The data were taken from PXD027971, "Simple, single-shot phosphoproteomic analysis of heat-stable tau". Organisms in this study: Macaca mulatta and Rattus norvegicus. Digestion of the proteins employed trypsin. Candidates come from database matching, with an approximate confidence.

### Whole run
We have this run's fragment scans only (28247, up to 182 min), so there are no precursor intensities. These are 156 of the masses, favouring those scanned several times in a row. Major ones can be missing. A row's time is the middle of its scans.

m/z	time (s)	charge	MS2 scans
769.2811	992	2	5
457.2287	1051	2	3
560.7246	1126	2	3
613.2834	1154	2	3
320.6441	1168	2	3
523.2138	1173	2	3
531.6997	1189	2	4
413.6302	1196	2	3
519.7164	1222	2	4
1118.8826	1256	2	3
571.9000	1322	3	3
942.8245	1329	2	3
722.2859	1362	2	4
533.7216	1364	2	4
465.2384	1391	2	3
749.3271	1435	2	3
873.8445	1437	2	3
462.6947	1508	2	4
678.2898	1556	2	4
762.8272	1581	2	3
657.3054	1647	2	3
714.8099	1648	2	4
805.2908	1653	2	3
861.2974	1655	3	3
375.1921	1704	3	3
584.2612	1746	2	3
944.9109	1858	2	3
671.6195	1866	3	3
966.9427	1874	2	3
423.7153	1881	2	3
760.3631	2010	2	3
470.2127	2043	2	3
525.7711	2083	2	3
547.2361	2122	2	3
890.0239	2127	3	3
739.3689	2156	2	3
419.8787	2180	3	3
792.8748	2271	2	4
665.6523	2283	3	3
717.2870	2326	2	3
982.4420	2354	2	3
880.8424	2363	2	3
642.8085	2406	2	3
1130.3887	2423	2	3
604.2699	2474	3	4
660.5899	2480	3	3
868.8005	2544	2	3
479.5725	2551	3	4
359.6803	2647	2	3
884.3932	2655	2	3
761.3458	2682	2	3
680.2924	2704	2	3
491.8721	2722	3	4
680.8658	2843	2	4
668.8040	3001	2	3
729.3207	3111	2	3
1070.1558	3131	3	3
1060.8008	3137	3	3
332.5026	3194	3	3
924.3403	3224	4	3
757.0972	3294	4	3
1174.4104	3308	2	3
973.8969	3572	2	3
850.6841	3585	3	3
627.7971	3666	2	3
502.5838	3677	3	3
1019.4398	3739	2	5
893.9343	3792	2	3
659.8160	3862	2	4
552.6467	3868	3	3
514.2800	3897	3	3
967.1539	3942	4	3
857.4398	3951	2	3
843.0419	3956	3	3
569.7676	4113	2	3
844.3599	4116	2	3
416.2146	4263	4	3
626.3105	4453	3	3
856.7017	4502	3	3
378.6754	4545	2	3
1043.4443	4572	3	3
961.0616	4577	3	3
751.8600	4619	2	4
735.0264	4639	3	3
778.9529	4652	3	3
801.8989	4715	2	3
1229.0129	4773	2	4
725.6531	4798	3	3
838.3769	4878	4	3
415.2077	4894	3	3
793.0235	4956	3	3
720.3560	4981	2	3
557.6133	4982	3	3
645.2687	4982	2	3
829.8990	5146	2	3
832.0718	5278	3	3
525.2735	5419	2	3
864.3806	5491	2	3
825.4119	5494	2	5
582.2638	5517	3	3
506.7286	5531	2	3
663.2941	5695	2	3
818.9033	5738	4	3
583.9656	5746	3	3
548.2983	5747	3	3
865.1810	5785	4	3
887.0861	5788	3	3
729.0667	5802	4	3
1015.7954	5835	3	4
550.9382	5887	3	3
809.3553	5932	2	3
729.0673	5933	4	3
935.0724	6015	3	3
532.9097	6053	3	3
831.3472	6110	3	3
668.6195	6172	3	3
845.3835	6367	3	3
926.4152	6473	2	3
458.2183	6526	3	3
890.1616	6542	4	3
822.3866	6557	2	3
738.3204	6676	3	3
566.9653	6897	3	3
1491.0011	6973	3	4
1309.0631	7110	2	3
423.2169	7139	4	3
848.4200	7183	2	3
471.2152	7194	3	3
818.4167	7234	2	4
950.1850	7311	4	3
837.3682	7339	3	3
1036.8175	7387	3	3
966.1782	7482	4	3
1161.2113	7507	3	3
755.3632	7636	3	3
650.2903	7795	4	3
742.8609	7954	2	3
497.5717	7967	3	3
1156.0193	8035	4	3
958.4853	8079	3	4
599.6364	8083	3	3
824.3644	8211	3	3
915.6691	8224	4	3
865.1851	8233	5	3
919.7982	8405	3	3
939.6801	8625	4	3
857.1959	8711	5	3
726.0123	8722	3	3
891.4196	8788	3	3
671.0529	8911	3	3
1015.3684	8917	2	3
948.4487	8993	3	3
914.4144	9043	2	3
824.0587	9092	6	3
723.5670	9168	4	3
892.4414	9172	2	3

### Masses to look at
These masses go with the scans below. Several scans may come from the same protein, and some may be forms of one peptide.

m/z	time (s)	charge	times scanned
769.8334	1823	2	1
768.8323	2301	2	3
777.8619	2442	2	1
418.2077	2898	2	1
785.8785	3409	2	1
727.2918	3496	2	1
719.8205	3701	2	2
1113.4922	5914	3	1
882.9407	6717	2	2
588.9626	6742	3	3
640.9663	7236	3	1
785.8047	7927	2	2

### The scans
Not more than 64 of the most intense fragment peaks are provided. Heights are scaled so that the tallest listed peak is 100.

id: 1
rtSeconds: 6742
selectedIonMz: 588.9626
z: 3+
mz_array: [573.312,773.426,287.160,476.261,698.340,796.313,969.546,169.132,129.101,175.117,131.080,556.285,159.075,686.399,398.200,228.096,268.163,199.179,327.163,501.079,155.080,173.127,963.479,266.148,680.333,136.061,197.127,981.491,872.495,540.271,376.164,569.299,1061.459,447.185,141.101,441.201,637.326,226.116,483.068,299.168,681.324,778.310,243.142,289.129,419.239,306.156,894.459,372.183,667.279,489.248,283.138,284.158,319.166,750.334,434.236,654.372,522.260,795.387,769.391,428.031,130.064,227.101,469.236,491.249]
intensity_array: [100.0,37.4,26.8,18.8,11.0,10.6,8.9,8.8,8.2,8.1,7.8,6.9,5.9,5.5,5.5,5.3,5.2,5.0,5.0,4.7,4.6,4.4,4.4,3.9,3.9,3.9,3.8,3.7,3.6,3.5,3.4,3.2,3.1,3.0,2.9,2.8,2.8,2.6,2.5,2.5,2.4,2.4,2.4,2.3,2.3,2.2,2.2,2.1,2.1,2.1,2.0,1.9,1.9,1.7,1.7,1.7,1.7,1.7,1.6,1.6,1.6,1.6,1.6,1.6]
Fragment annotation:
y1 +R 175.117
y2 +M 306.156
y3 +I 419.239
y4 +G 476.261
y5 +P 573.312
y5^2+ 287.160
y6 +L 686.399
y7 +S 773.426
y8 +V 872.495
y9 +P 969.546
b2 +SA 159.075
b6 667.279
b7 +E 796.313
b8^2+ +P 447.185
y2-NH3 289.129
y5-NH3 556.285
b3-H3PO4 228.096
b4-H3PO4 327.163
b5-H3PO4 441.201
b6-H3PO4 569.299
b7-H3PO4 698.340
b7-H2O 778.310
b8-H3PO4 795.387
b8-H3PO4^2+ 398.200
b9-H3PO4 894.459
b10-H3PO4 981.491
b10-H2O 1061.459
b10-H3PO4^2+ 491.249
a2 131.080
int(PG) 155.080
int(PV-CO) 169.132
int(PV) 197.127
int(EP) 227.101
int(NK) 243.142
int(PVS-H2O) 266.148
int(LPG) 268.163
int(PVS) 284.158
int(NKE) 372.183
int(NKEP) 469.236
Candidate sequences:
* SAS[+79.9663]VNKEPVSLPGIMR (confidence 0.95)
* S[+79.9663]ASVNKEPVSLPGIMR (confidence 0.05)
Source protein: LIM domain 7 (LMO7, A0A5F7ZNF5)

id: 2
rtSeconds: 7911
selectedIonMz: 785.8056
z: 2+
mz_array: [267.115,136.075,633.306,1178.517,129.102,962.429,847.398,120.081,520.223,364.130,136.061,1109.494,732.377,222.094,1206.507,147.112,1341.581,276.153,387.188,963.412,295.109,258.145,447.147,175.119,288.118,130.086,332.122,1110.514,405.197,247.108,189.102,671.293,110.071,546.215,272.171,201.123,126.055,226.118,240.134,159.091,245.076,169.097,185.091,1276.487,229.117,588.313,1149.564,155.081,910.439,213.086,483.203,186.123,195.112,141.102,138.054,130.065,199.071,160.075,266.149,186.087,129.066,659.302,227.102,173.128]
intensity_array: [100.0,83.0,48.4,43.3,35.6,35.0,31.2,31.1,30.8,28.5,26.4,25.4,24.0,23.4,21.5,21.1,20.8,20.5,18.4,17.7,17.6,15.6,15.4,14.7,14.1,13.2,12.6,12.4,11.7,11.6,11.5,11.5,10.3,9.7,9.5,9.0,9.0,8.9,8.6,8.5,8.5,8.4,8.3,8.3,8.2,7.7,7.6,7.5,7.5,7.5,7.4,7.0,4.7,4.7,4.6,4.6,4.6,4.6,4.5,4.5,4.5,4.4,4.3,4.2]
Fragment annotation:
y1 +K 147.112
y2 +E 276.153
y3 +E 405.197
y4 +D 520.223
y5 +L 633.306
y6 +V 732.377
y7 +D 847.398
y8 +D 962.429
y9 +F 1109.494
y10 +S[+79.9663] 1276.487
b2 +MY 295.109
y1-H2O 129.102
y1-NH3 130.086
y2-H2O 258.145
y3-H2O 387.188
y10-H3PO4 1178.517
y11-H3PO4 1341.581
y11-H3PO4^2+ 671.293
b3-H3PO4 364.130
a2 267.115
int(LD-CO) 201.123
int(LD) 229.117
int(DE) 245.076
immonium F 120.081
immonium Y 136.075
Candidate sequences:
* MYS[+79.9663]FDDVLDEEK (confidence 0.99)
Source protein: LIM domain 7 (LMO7, A0A5F7ZNF5)

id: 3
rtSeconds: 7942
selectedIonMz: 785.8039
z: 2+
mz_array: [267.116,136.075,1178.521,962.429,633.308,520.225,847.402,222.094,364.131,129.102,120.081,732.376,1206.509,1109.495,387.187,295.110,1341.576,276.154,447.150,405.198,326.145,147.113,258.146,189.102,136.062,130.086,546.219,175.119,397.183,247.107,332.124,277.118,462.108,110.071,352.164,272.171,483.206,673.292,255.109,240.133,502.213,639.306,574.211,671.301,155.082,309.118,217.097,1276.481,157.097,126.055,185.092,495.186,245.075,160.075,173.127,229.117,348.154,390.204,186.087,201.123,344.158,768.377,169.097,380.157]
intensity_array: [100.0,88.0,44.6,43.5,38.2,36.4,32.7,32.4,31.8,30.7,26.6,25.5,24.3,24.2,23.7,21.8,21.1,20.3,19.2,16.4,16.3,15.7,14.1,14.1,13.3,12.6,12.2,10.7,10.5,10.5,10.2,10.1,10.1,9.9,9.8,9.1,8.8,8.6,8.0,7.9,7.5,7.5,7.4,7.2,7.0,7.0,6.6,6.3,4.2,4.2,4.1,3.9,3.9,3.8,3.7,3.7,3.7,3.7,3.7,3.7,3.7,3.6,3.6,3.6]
Same precursor as scan 2. Recurring here: scan 2's y2, y3, y4, y5, y6, y7, y8 and y9.
Fragment annotation:
y1 +K 147.113
y2 +E 276.154
y3 +E 405.198
y4 +D 520.225
y5 +L 633.308
y6 +V 732.376
y7 +D 847.402
y8 +D 962.429
y9 +F 1109.495
b2 +MY 295.110
b3 +S[+79.9663] 462.108
y1-H2O 129.102
y1-NH3 130.086
y2-H2O 258.146
y3-H2O 387.187
y4-H2O 502.213
y10-H3PO4 1178.521
y11-H3PO4 1341.576
y11-H3PO4^2+ 671.301
b3-H3PO4 364.131
a2 267.116
int(LD-CO) 201.123
int(LD) 229.117
int(DE) 245.075
immonium F 120.081
immonium Y 136.075
Candidate sequences:
* MYS[+79.9663]FDDVLDEEK (confidence 0.99)
Source protein: LIM domain 7 (LMO7, A0A5F7ZNF5)

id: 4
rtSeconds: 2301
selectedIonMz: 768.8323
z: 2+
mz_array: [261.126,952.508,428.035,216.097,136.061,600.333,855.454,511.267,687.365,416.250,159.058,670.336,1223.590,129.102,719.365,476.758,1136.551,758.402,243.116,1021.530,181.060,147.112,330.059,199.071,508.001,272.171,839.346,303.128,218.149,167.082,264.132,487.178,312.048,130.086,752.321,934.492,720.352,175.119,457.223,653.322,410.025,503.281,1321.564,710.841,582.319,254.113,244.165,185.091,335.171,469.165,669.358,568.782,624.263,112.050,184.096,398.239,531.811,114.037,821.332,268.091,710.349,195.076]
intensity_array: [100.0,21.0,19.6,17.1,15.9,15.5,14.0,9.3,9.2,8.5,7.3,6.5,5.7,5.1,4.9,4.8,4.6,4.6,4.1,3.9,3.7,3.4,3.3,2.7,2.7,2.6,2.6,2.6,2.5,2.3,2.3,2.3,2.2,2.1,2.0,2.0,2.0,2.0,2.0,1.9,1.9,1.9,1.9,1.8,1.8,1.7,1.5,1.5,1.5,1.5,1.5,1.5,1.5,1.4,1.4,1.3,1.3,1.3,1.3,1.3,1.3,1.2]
Fragment annotation:
y1 +K 147.112
y2 +A 218.149
y4 +PT 416.250
y5 +S 503.281
y6 +P 600.333
y7 +S 687.365
y8 +A 758.402
y9 +P 855.454
y10 +P 952.508
y10^2+ 476.758
y13 +SDS[+79.9663] 1321.564
b2 +SQ 216.097
b3 +S 303.128
y1-H2O 129.102
y1-NH3 130.086
y4-H2O 398.239
y6-H2O 582.319
y7-H2O 669.358
y7-NH3 670.336
y10-H2O 934.492
y11-H3PO4 1021.530
y11-H3PO4^2+ 511.267
y12-H3PO4 1136.551
y12-H3PO4^2+ 568.782
y13-H3PO4 1223.590
b2-NH3 199.071
b5-H3PO4 487.178
b8-H3PO4 752.321
b9-H3PO4 839.346
int(SP-H2O) 167.082
int(SP) 185.091
Candidate sequences:
* SQSDS[+79.9663]PPASPSPTAK (confidence 0.99)
Source protein: Protein phosphatase 1, regulatory subunit 12B (Ppp1r12b, A0A8I6GIK9, Rattus norvegicus)

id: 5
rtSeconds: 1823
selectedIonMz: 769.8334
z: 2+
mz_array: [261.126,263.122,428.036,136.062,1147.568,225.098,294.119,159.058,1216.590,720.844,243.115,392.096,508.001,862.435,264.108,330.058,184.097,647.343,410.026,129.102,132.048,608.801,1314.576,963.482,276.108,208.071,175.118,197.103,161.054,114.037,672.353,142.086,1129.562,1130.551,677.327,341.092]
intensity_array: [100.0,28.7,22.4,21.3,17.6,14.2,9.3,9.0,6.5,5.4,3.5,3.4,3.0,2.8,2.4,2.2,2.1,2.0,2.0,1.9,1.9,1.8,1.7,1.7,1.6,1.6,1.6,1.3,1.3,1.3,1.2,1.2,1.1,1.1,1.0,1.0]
Fragment annotation:
y1 +R 175.118
y6 647.343
y8 +SQ 862.435
y9 +T 963.482
y11 +PS 1147.568
y12 +S[+79.9663] 1314.576
b2 +SH 225.098
b3 +S[+79.9663] 392.096
y11-H2O 1129.562
y12-H3PO4 1216.590
y12-H3PO4^2+ 608.801
y13-H3PO4^2+ 677.327
b3-H3PO4 294.119
a2 197.103
precursor-H3PO4^2+ 720.844
Candidate sequences:
* SHS[+79.9663]PSTSQSGSQLR (confidence 0.99)
Source protein: LIM domain 7 (LMO7, A0A5F7ZNF5)

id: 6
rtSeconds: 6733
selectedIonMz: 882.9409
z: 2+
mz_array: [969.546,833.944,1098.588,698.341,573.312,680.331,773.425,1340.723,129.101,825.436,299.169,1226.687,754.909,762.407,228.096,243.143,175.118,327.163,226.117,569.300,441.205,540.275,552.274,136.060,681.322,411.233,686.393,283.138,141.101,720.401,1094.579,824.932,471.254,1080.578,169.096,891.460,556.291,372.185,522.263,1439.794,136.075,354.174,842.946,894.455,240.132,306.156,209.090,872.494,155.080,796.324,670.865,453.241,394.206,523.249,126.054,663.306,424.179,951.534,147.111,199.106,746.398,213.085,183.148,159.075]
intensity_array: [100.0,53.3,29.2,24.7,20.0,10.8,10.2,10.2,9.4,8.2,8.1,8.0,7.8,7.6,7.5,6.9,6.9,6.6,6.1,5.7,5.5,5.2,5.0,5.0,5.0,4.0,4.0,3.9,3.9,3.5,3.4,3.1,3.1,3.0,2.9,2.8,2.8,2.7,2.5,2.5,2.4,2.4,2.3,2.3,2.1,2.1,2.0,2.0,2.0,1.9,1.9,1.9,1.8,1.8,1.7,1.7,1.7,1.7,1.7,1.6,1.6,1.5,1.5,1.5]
The same neutral mass as scan 1, in a different charge state and at about the same time. Shared peaks include that scan's b7, y1, y2, y5, y6, y7, y8 and y9.
Fragment annotation:
y1 +R 175.118
y2 +M 306.156
y5 +PGI 573.312
y6 +L 686.393
y7 +S 773.425
y8 +V 872.494
y9 +P 969.546
y10 +E 1098.588
y11 +K 1226.687
y12 +N 1340.723
y12^2+ 670.865
y13 +V 1439.794
y13^2+ 720.401
b2 +SA 159.075
b7 796.324
y5-NH3 556.291
y9-H2O 951.534
y10-H2O 1080.578
y14-H3PO4^2+ 754.909
b3-H3PO4 228.096
b4-H3PO4 327.163
b5-H3PO4 441.205
b6-H3PO4 569.300
b7-H3PO4 698.341
b9-H3PO4 894.455
b11-H3PO4 1094.579
precursor-H3PO4^2+ 833.944
int(PG) 155.080
int(NK) 243.143
int(NKE-H2O) 354.174
int(NKE) 372.185
int(VNKE) 471.254
Candidate sequences:
* SAS[+79.9663]VNKEPVSLPGIMR (confidence 0.98)
Source protein: LIM domain 7 (LMO7, A0A5F7ZNF5)

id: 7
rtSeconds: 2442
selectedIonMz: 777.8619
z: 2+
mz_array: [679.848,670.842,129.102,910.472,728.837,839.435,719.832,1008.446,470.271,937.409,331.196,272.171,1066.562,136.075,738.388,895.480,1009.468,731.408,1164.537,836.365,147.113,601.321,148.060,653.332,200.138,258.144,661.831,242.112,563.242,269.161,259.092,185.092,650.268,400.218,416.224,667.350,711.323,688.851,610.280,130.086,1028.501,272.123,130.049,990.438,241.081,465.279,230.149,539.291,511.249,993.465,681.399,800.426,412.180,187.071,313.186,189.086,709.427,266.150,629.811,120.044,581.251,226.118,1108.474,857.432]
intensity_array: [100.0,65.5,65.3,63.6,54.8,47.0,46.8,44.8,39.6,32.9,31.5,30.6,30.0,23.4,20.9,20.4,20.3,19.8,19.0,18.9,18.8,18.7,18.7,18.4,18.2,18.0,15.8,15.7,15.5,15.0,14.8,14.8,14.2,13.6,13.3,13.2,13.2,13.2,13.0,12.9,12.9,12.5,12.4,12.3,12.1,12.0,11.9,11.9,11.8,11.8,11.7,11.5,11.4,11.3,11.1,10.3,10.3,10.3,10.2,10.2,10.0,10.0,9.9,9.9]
Fragment annotation:
y2 +PR 272.171
y4 +PT 470.271
y7 +AQS[+79.9663] 836.365
y8 +T 937.409
y9 +A 1008.446
y11 +GV 1164.537
b2 +TS 189.086
y5-H3PO4 539.291
y6-H3PO4 667.350
y7-H3PO4 738.388
y8-H3PO4 839.435
y9-H3PO4 910.472
y9-H2O 990.438
y11-H3PO4 1066.562
b3-H2O 272.123
int(TGV) 258.144
Candidate sequences:
* TSTTGVATAQS[+79.9663]PTPR (confidence 0.98)
Source protein: a variant or close relative of LIM domain 7 (LMO7, A0A5F7ZNF5)

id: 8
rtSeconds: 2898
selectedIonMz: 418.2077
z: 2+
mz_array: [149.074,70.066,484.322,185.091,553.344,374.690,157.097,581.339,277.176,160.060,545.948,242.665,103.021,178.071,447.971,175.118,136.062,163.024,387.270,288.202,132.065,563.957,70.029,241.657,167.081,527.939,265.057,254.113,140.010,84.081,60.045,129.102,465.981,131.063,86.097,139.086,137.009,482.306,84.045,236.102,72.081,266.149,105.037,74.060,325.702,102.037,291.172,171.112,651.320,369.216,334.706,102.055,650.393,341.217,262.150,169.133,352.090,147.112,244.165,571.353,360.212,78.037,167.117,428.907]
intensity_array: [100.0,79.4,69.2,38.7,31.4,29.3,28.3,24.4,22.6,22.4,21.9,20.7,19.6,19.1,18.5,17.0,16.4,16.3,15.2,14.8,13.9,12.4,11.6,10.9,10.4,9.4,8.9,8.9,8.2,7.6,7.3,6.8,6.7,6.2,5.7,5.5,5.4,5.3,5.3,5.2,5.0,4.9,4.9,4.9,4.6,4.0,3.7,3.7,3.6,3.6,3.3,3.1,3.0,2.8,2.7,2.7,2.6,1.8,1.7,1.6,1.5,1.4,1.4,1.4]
Fragment annotation:
y1 +R 175.118
y2 +L 288.202
y3 +V 387.270
y4 +P 484.322
y4^2+ 242.665
y5 +S[+79.9663] 651.320
y6^2+ +P 374.690
b2 +SP 185.091
b3 +S[+79.9663] 352.090
y5-H3PO4 553.344
y5-H3PO4^2+ 277.176
y6-H3PO4 650.393
y6-H3PO4^2+ 325.702
b2-H2O 167.081
b3-H3PO4 254.113
a1 60.045
a2 157.097
precursor-H3PO4^2+ 369.216
int(PS[+79.9663]) 265.057
immonium P 70.066
immonium V 72.081
immonium L/I 86.097
Candidate sequences:
* SPS[+79.9663]PVLR (confidence 0.98)
Source protein: Eukaryotic translation initiation factor 4 gamma 3 (EIF4G3, A0A1D5QF97)

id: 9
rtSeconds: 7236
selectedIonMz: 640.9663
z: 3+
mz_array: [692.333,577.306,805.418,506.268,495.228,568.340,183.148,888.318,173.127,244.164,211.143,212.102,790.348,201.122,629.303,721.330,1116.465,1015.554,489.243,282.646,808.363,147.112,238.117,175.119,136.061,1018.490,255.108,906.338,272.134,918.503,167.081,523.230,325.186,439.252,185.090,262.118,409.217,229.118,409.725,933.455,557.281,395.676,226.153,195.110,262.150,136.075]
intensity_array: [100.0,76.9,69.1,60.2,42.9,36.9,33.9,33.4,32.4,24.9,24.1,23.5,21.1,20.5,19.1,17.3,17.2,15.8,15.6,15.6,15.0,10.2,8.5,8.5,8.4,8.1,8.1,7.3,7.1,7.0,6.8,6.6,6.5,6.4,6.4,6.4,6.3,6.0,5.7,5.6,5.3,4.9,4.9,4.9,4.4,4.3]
Fragment annotation:
y1 +R 175.119
y2 +S 262.150
y3 +F 409.217
y4 +P 506.268
y5 +A 577.306
y6 +D 692.333
y7 +L 805.418
y8 +L 918.503
y9 +P 1015.554
b2 +DR 272.134
b8 906.338
b10 +PL 1116.465
y4-NH3 489.243
b2-NH3 255.108
b5-H3PO4 495.228
b7-H3PO4 721.330
b8-H3PO4 808.363
b8-H2O 888.318
b10-H3PO4 1018.490
int(SP-H2O) 167.081
int(PL-CO) 183.148
int(SP) 185.090
int(LD-CO) 201.122
int(PL) 211.143
int(LD) 229.118
int(PLLD) 439.252
Candidate sequences:
* DRPGS[+79.9663]PESPLLDAPFSR (confidence 0.99)
Source protein: Shroom family member 3 (SHROOM3, A0A5F7ZEH4)

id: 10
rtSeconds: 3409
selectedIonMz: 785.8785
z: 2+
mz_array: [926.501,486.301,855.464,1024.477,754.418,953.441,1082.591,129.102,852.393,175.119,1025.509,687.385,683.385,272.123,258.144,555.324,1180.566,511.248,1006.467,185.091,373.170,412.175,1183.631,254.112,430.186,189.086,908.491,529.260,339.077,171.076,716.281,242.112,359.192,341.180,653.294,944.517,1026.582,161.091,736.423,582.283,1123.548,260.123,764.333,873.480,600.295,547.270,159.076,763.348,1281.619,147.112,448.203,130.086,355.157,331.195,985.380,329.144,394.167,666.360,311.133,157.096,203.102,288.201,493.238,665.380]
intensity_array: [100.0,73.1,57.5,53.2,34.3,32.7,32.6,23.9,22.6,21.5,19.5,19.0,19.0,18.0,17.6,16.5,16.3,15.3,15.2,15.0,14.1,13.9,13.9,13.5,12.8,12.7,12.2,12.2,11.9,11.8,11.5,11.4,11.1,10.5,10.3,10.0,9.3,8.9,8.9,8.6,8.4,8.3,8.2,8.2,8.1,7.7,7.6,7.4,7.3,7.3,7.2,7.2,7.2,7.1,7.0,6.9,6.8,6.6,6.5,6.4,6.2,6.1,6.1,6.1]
Fragment annotation:
y1 +R 175.119
y2 +L 288.201
y4 +PT 486.301
y5 +S[+79.9663] 653.294
y7 +AQ 852.393
y8 +T 953.441
y9 +A 1024.477
y10 +V 1123.548
y11 +G 1180.566
y12 +T 1281.619
b2 +TS 189.086
b5 +TTG 448.203
b6 +V 547.270
y5-H3PO4 555.324
y6-H3PO4 683.385
y6-H2O 763.348
y6-NH3 764.333
y7-H3PO4 754.418
y8-H3PO4 855.464
y9-H3PO4 926.501
y9-H2O 1006.467
y11-H3PO4 1082.591
y12-H3PO4 1183.631
b2-H2O 171.076
b3-H2O 272.123
b4-H2O 373.170
b6-H2O 529.260
b7-H2O 600.295
a2 161.091
int(GV-CO) 129.102
int(GV) 157.096
int(TG) 159.076
int(TT-H2O) 185.091
int(TT) 203.102
int(TTG-H2O) 242.112
int(TGV) 258.144
int(TTG) 260.123
int(TTGV) 359.192
Candidate sequences:
* TSTTGVATAQS[+79.9663]PTLR (confidence 0.98)
Source protein: LIM domain 7 (LMO7, A0A5F7ZNF5)

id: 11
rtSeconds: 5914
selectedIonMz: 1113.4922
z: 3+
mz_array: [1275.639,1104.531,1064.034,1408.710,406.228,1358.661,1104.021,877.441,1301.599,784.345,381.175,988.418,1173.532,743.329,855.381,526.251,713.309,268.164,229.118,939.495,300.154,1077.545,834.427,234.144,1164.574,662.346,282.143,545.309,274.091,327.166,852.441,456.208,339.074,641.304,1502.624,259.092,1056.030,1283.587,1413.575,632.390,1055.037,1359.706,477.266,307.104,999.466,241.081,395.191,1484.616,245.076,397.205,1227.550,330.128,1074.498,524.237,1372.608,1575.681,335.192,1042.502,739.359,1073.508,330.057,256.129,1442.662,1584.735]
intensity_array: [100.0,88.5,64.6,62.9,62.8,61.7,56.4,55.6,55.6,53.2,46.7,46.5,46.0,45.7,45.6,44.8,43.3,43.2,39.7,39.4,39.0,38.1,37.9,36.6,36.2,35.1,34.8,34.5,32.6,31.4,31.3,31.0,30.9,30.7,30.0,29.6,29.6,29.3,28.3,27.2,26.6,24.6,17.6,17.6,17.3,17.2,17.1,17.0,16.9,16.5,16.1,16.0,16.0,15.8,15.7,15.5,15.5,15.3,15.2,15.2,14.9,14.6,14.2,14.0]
Fragment annotation:
y2 +SK 234.144
y3 +T 335.192
y4 +A 406.228
y5 +A 477.266
y7 +GQ 662.346
y9 +SQ 877.441
y11 +SL 1077.545
y12 +S 1164.574
y14 +PF 1408.710
y15 +S[+79.9663] 1575.681
y27^2+ 1484.616
b2 +EV 229.118
b3 +A 300.154
b11 1173.532
b12 +Q 1301.599
b28^2+ 1502.624
y15-H3PO4^2+ 739.359
b3-H2O 282.143
b12-H2O 1283.587
Candidate sequences:
* EVAATEEDATRQPS[+79.9663]PTS[+79.9663]PFSSLSQGQAATSK (confidence 0.85)
* EVAATEEDATRQPSPT[+79.9663]S[+79.9663]PFSSLSQGQAATSK (confidence 0.05)
Source protein: LIM domain 7 (LMO7, A0A5F7ZNF5)

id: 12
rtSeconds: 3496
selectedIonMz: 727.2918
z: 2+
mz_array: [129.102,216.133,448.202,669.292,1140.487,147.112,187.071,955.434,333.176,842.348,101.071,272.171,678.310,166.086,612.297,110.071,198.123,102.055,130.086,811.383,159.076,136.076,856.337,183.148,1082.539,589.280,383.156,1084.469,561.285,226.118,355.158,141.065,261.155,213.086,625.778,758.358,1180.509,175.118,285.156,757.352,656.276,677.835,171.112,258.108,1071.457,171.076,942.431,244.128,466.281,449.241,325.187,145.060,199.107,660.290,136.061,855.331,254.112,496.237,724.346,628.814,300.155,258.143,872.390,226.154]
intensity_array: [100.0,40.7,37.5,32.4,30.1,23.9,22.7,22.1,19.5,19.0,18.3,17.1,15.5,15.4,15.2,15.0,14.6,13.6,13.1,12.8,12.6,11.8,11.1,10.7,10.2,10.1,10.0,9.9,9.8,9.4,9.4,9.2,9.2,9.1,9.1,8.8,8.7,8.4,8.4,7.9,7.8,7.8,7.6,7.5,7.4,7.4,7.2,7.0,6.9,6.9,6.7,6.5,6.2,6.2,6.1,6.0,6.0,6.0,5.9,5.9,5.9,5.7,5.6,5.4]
Fragment annotation:
y1 +K 147.112
y2 +N 261.155
y5 +YST 612.297
y7 +DD 842.348
y8 +L 955.434
y9 +E 1084.469
y1-H2O 129.102
y1-NH3 130.086
y2-NH3 244.128
y6-H2O^2+ 355.158
b2-H3PO4 171.076
immonium E 102.055
immonium Y 136.076
Candidate sequences:
* S[+79.9663]TTELDDYSTNK (confidence 0.65)
* ST[+79.9663]TELDDYSTNK (confidence 0.30)
Source protein: LIM domain 7 (LMO7, A0A5F7ZNF5)

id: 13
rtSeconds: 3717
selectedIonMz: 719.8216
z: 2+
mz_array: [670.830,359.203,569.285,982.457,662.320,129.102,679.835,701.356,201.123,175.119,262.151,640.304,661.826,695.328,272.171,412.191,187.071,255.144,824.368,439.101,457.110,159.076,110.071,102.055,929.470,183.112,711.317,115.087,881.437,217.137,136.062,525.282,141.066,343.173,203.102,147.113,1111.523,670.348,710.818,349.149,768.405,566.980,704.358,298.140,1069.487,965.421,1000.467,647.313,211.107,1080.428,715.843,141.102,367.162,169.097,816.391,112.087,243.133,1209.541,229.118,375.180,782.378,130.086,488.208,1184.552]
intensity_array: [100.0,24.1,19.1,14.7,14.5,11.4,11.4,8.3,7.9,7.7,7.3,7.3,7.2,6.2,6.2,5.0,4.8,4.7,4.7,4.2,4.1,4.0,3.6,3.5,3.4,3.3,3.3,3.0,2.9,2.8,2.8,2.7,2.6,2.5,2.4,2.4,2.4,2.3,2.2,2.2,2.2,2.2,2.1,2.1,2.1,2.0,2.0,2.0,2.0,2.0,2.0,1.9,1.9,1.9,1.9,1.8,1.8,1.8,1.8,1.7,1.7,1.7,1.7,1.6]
Fragment annotation:
y1 +R 175.119
y2 +P 272.171
y3 +S 359.203
y6 +NLD 701.356
y7 +D 816.391
y8 +L 929.470
b3 +RGE 343.173
b9 1080.428
y2-NH3 255.144
y11-H3PO4 1184.552
b4-H3PO4 412.191
b5-H3PO4 525.282
b6-H3PO4 640.304
b9-H3PO4 982.457
b10-H3PO4 1069.487
precursor-H3PO4^2+ 670.830
precursor-H2O^2+ 710.818
int(GE-CO) 159.076
int(GE) 187.071
int(LD-CO) 201.123
int(LD) 229.118
immonium E 102.055
immonium R-NH3 112.087
precursor-H2O^2+ iso1 711.317
Candidate sequences:
* RGES[+79.9663]LDNLDSPR (confidence 0.99)
Source protein: LIM domain 7 (LMO7, A0A5F7ZNF5)

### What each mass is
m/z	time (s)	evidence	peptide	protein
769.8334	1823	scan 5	SHS[+79.9663]PSTSQSGSQLR	LMO7
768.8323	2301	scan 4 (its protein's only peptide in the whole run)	SQSDS[+79.9663]PPASPSPTAK	Ppp1r12b (rests on one peptide)
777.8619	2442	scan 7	TSTTGVATAQS[+79.9663]PTPR	a variant or close relative of LMO7
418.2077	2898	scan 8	SPS[+79.9663]PVLR	EIF4G3
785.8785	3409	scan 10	TSTTGVATAQS[+79.9663]PTLR	LMO7
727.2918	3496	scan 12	S[+79.9663]TTELDDYSTNK (site uncertain)	LMO7
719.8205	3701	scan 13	RGES[+79.9663]LDNLDSPR	LMO7
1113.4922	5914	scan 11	EVAATEEDATRQPS[+79.9663]PTS[+79.9663]PFSSLSQGQAATSK (site uncertain)	LMO7
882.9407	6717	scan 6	SAS[+79.9663]VNKEPVSLPGIMR	LMO7
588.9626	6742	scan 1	SAS[+79.9663]VNKEPVSLPGIMR (site uncertain)	LMO7
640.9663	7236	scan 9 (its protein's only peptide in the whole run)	DRPGS[+79.9663]PESPLLDAPFSR	SHROOM3 (rests on one peptide)
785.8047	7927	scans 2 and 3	MYS[+79.9663]FDDVLDEEK	LMO7

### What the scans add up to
- Scans 1, 2, 3, 5, 6, 7, 10, 11, 12 and 13: 8 peptides of LIM domain 7 (LMO7, A0A5F7ZNF5) or of its close relatives.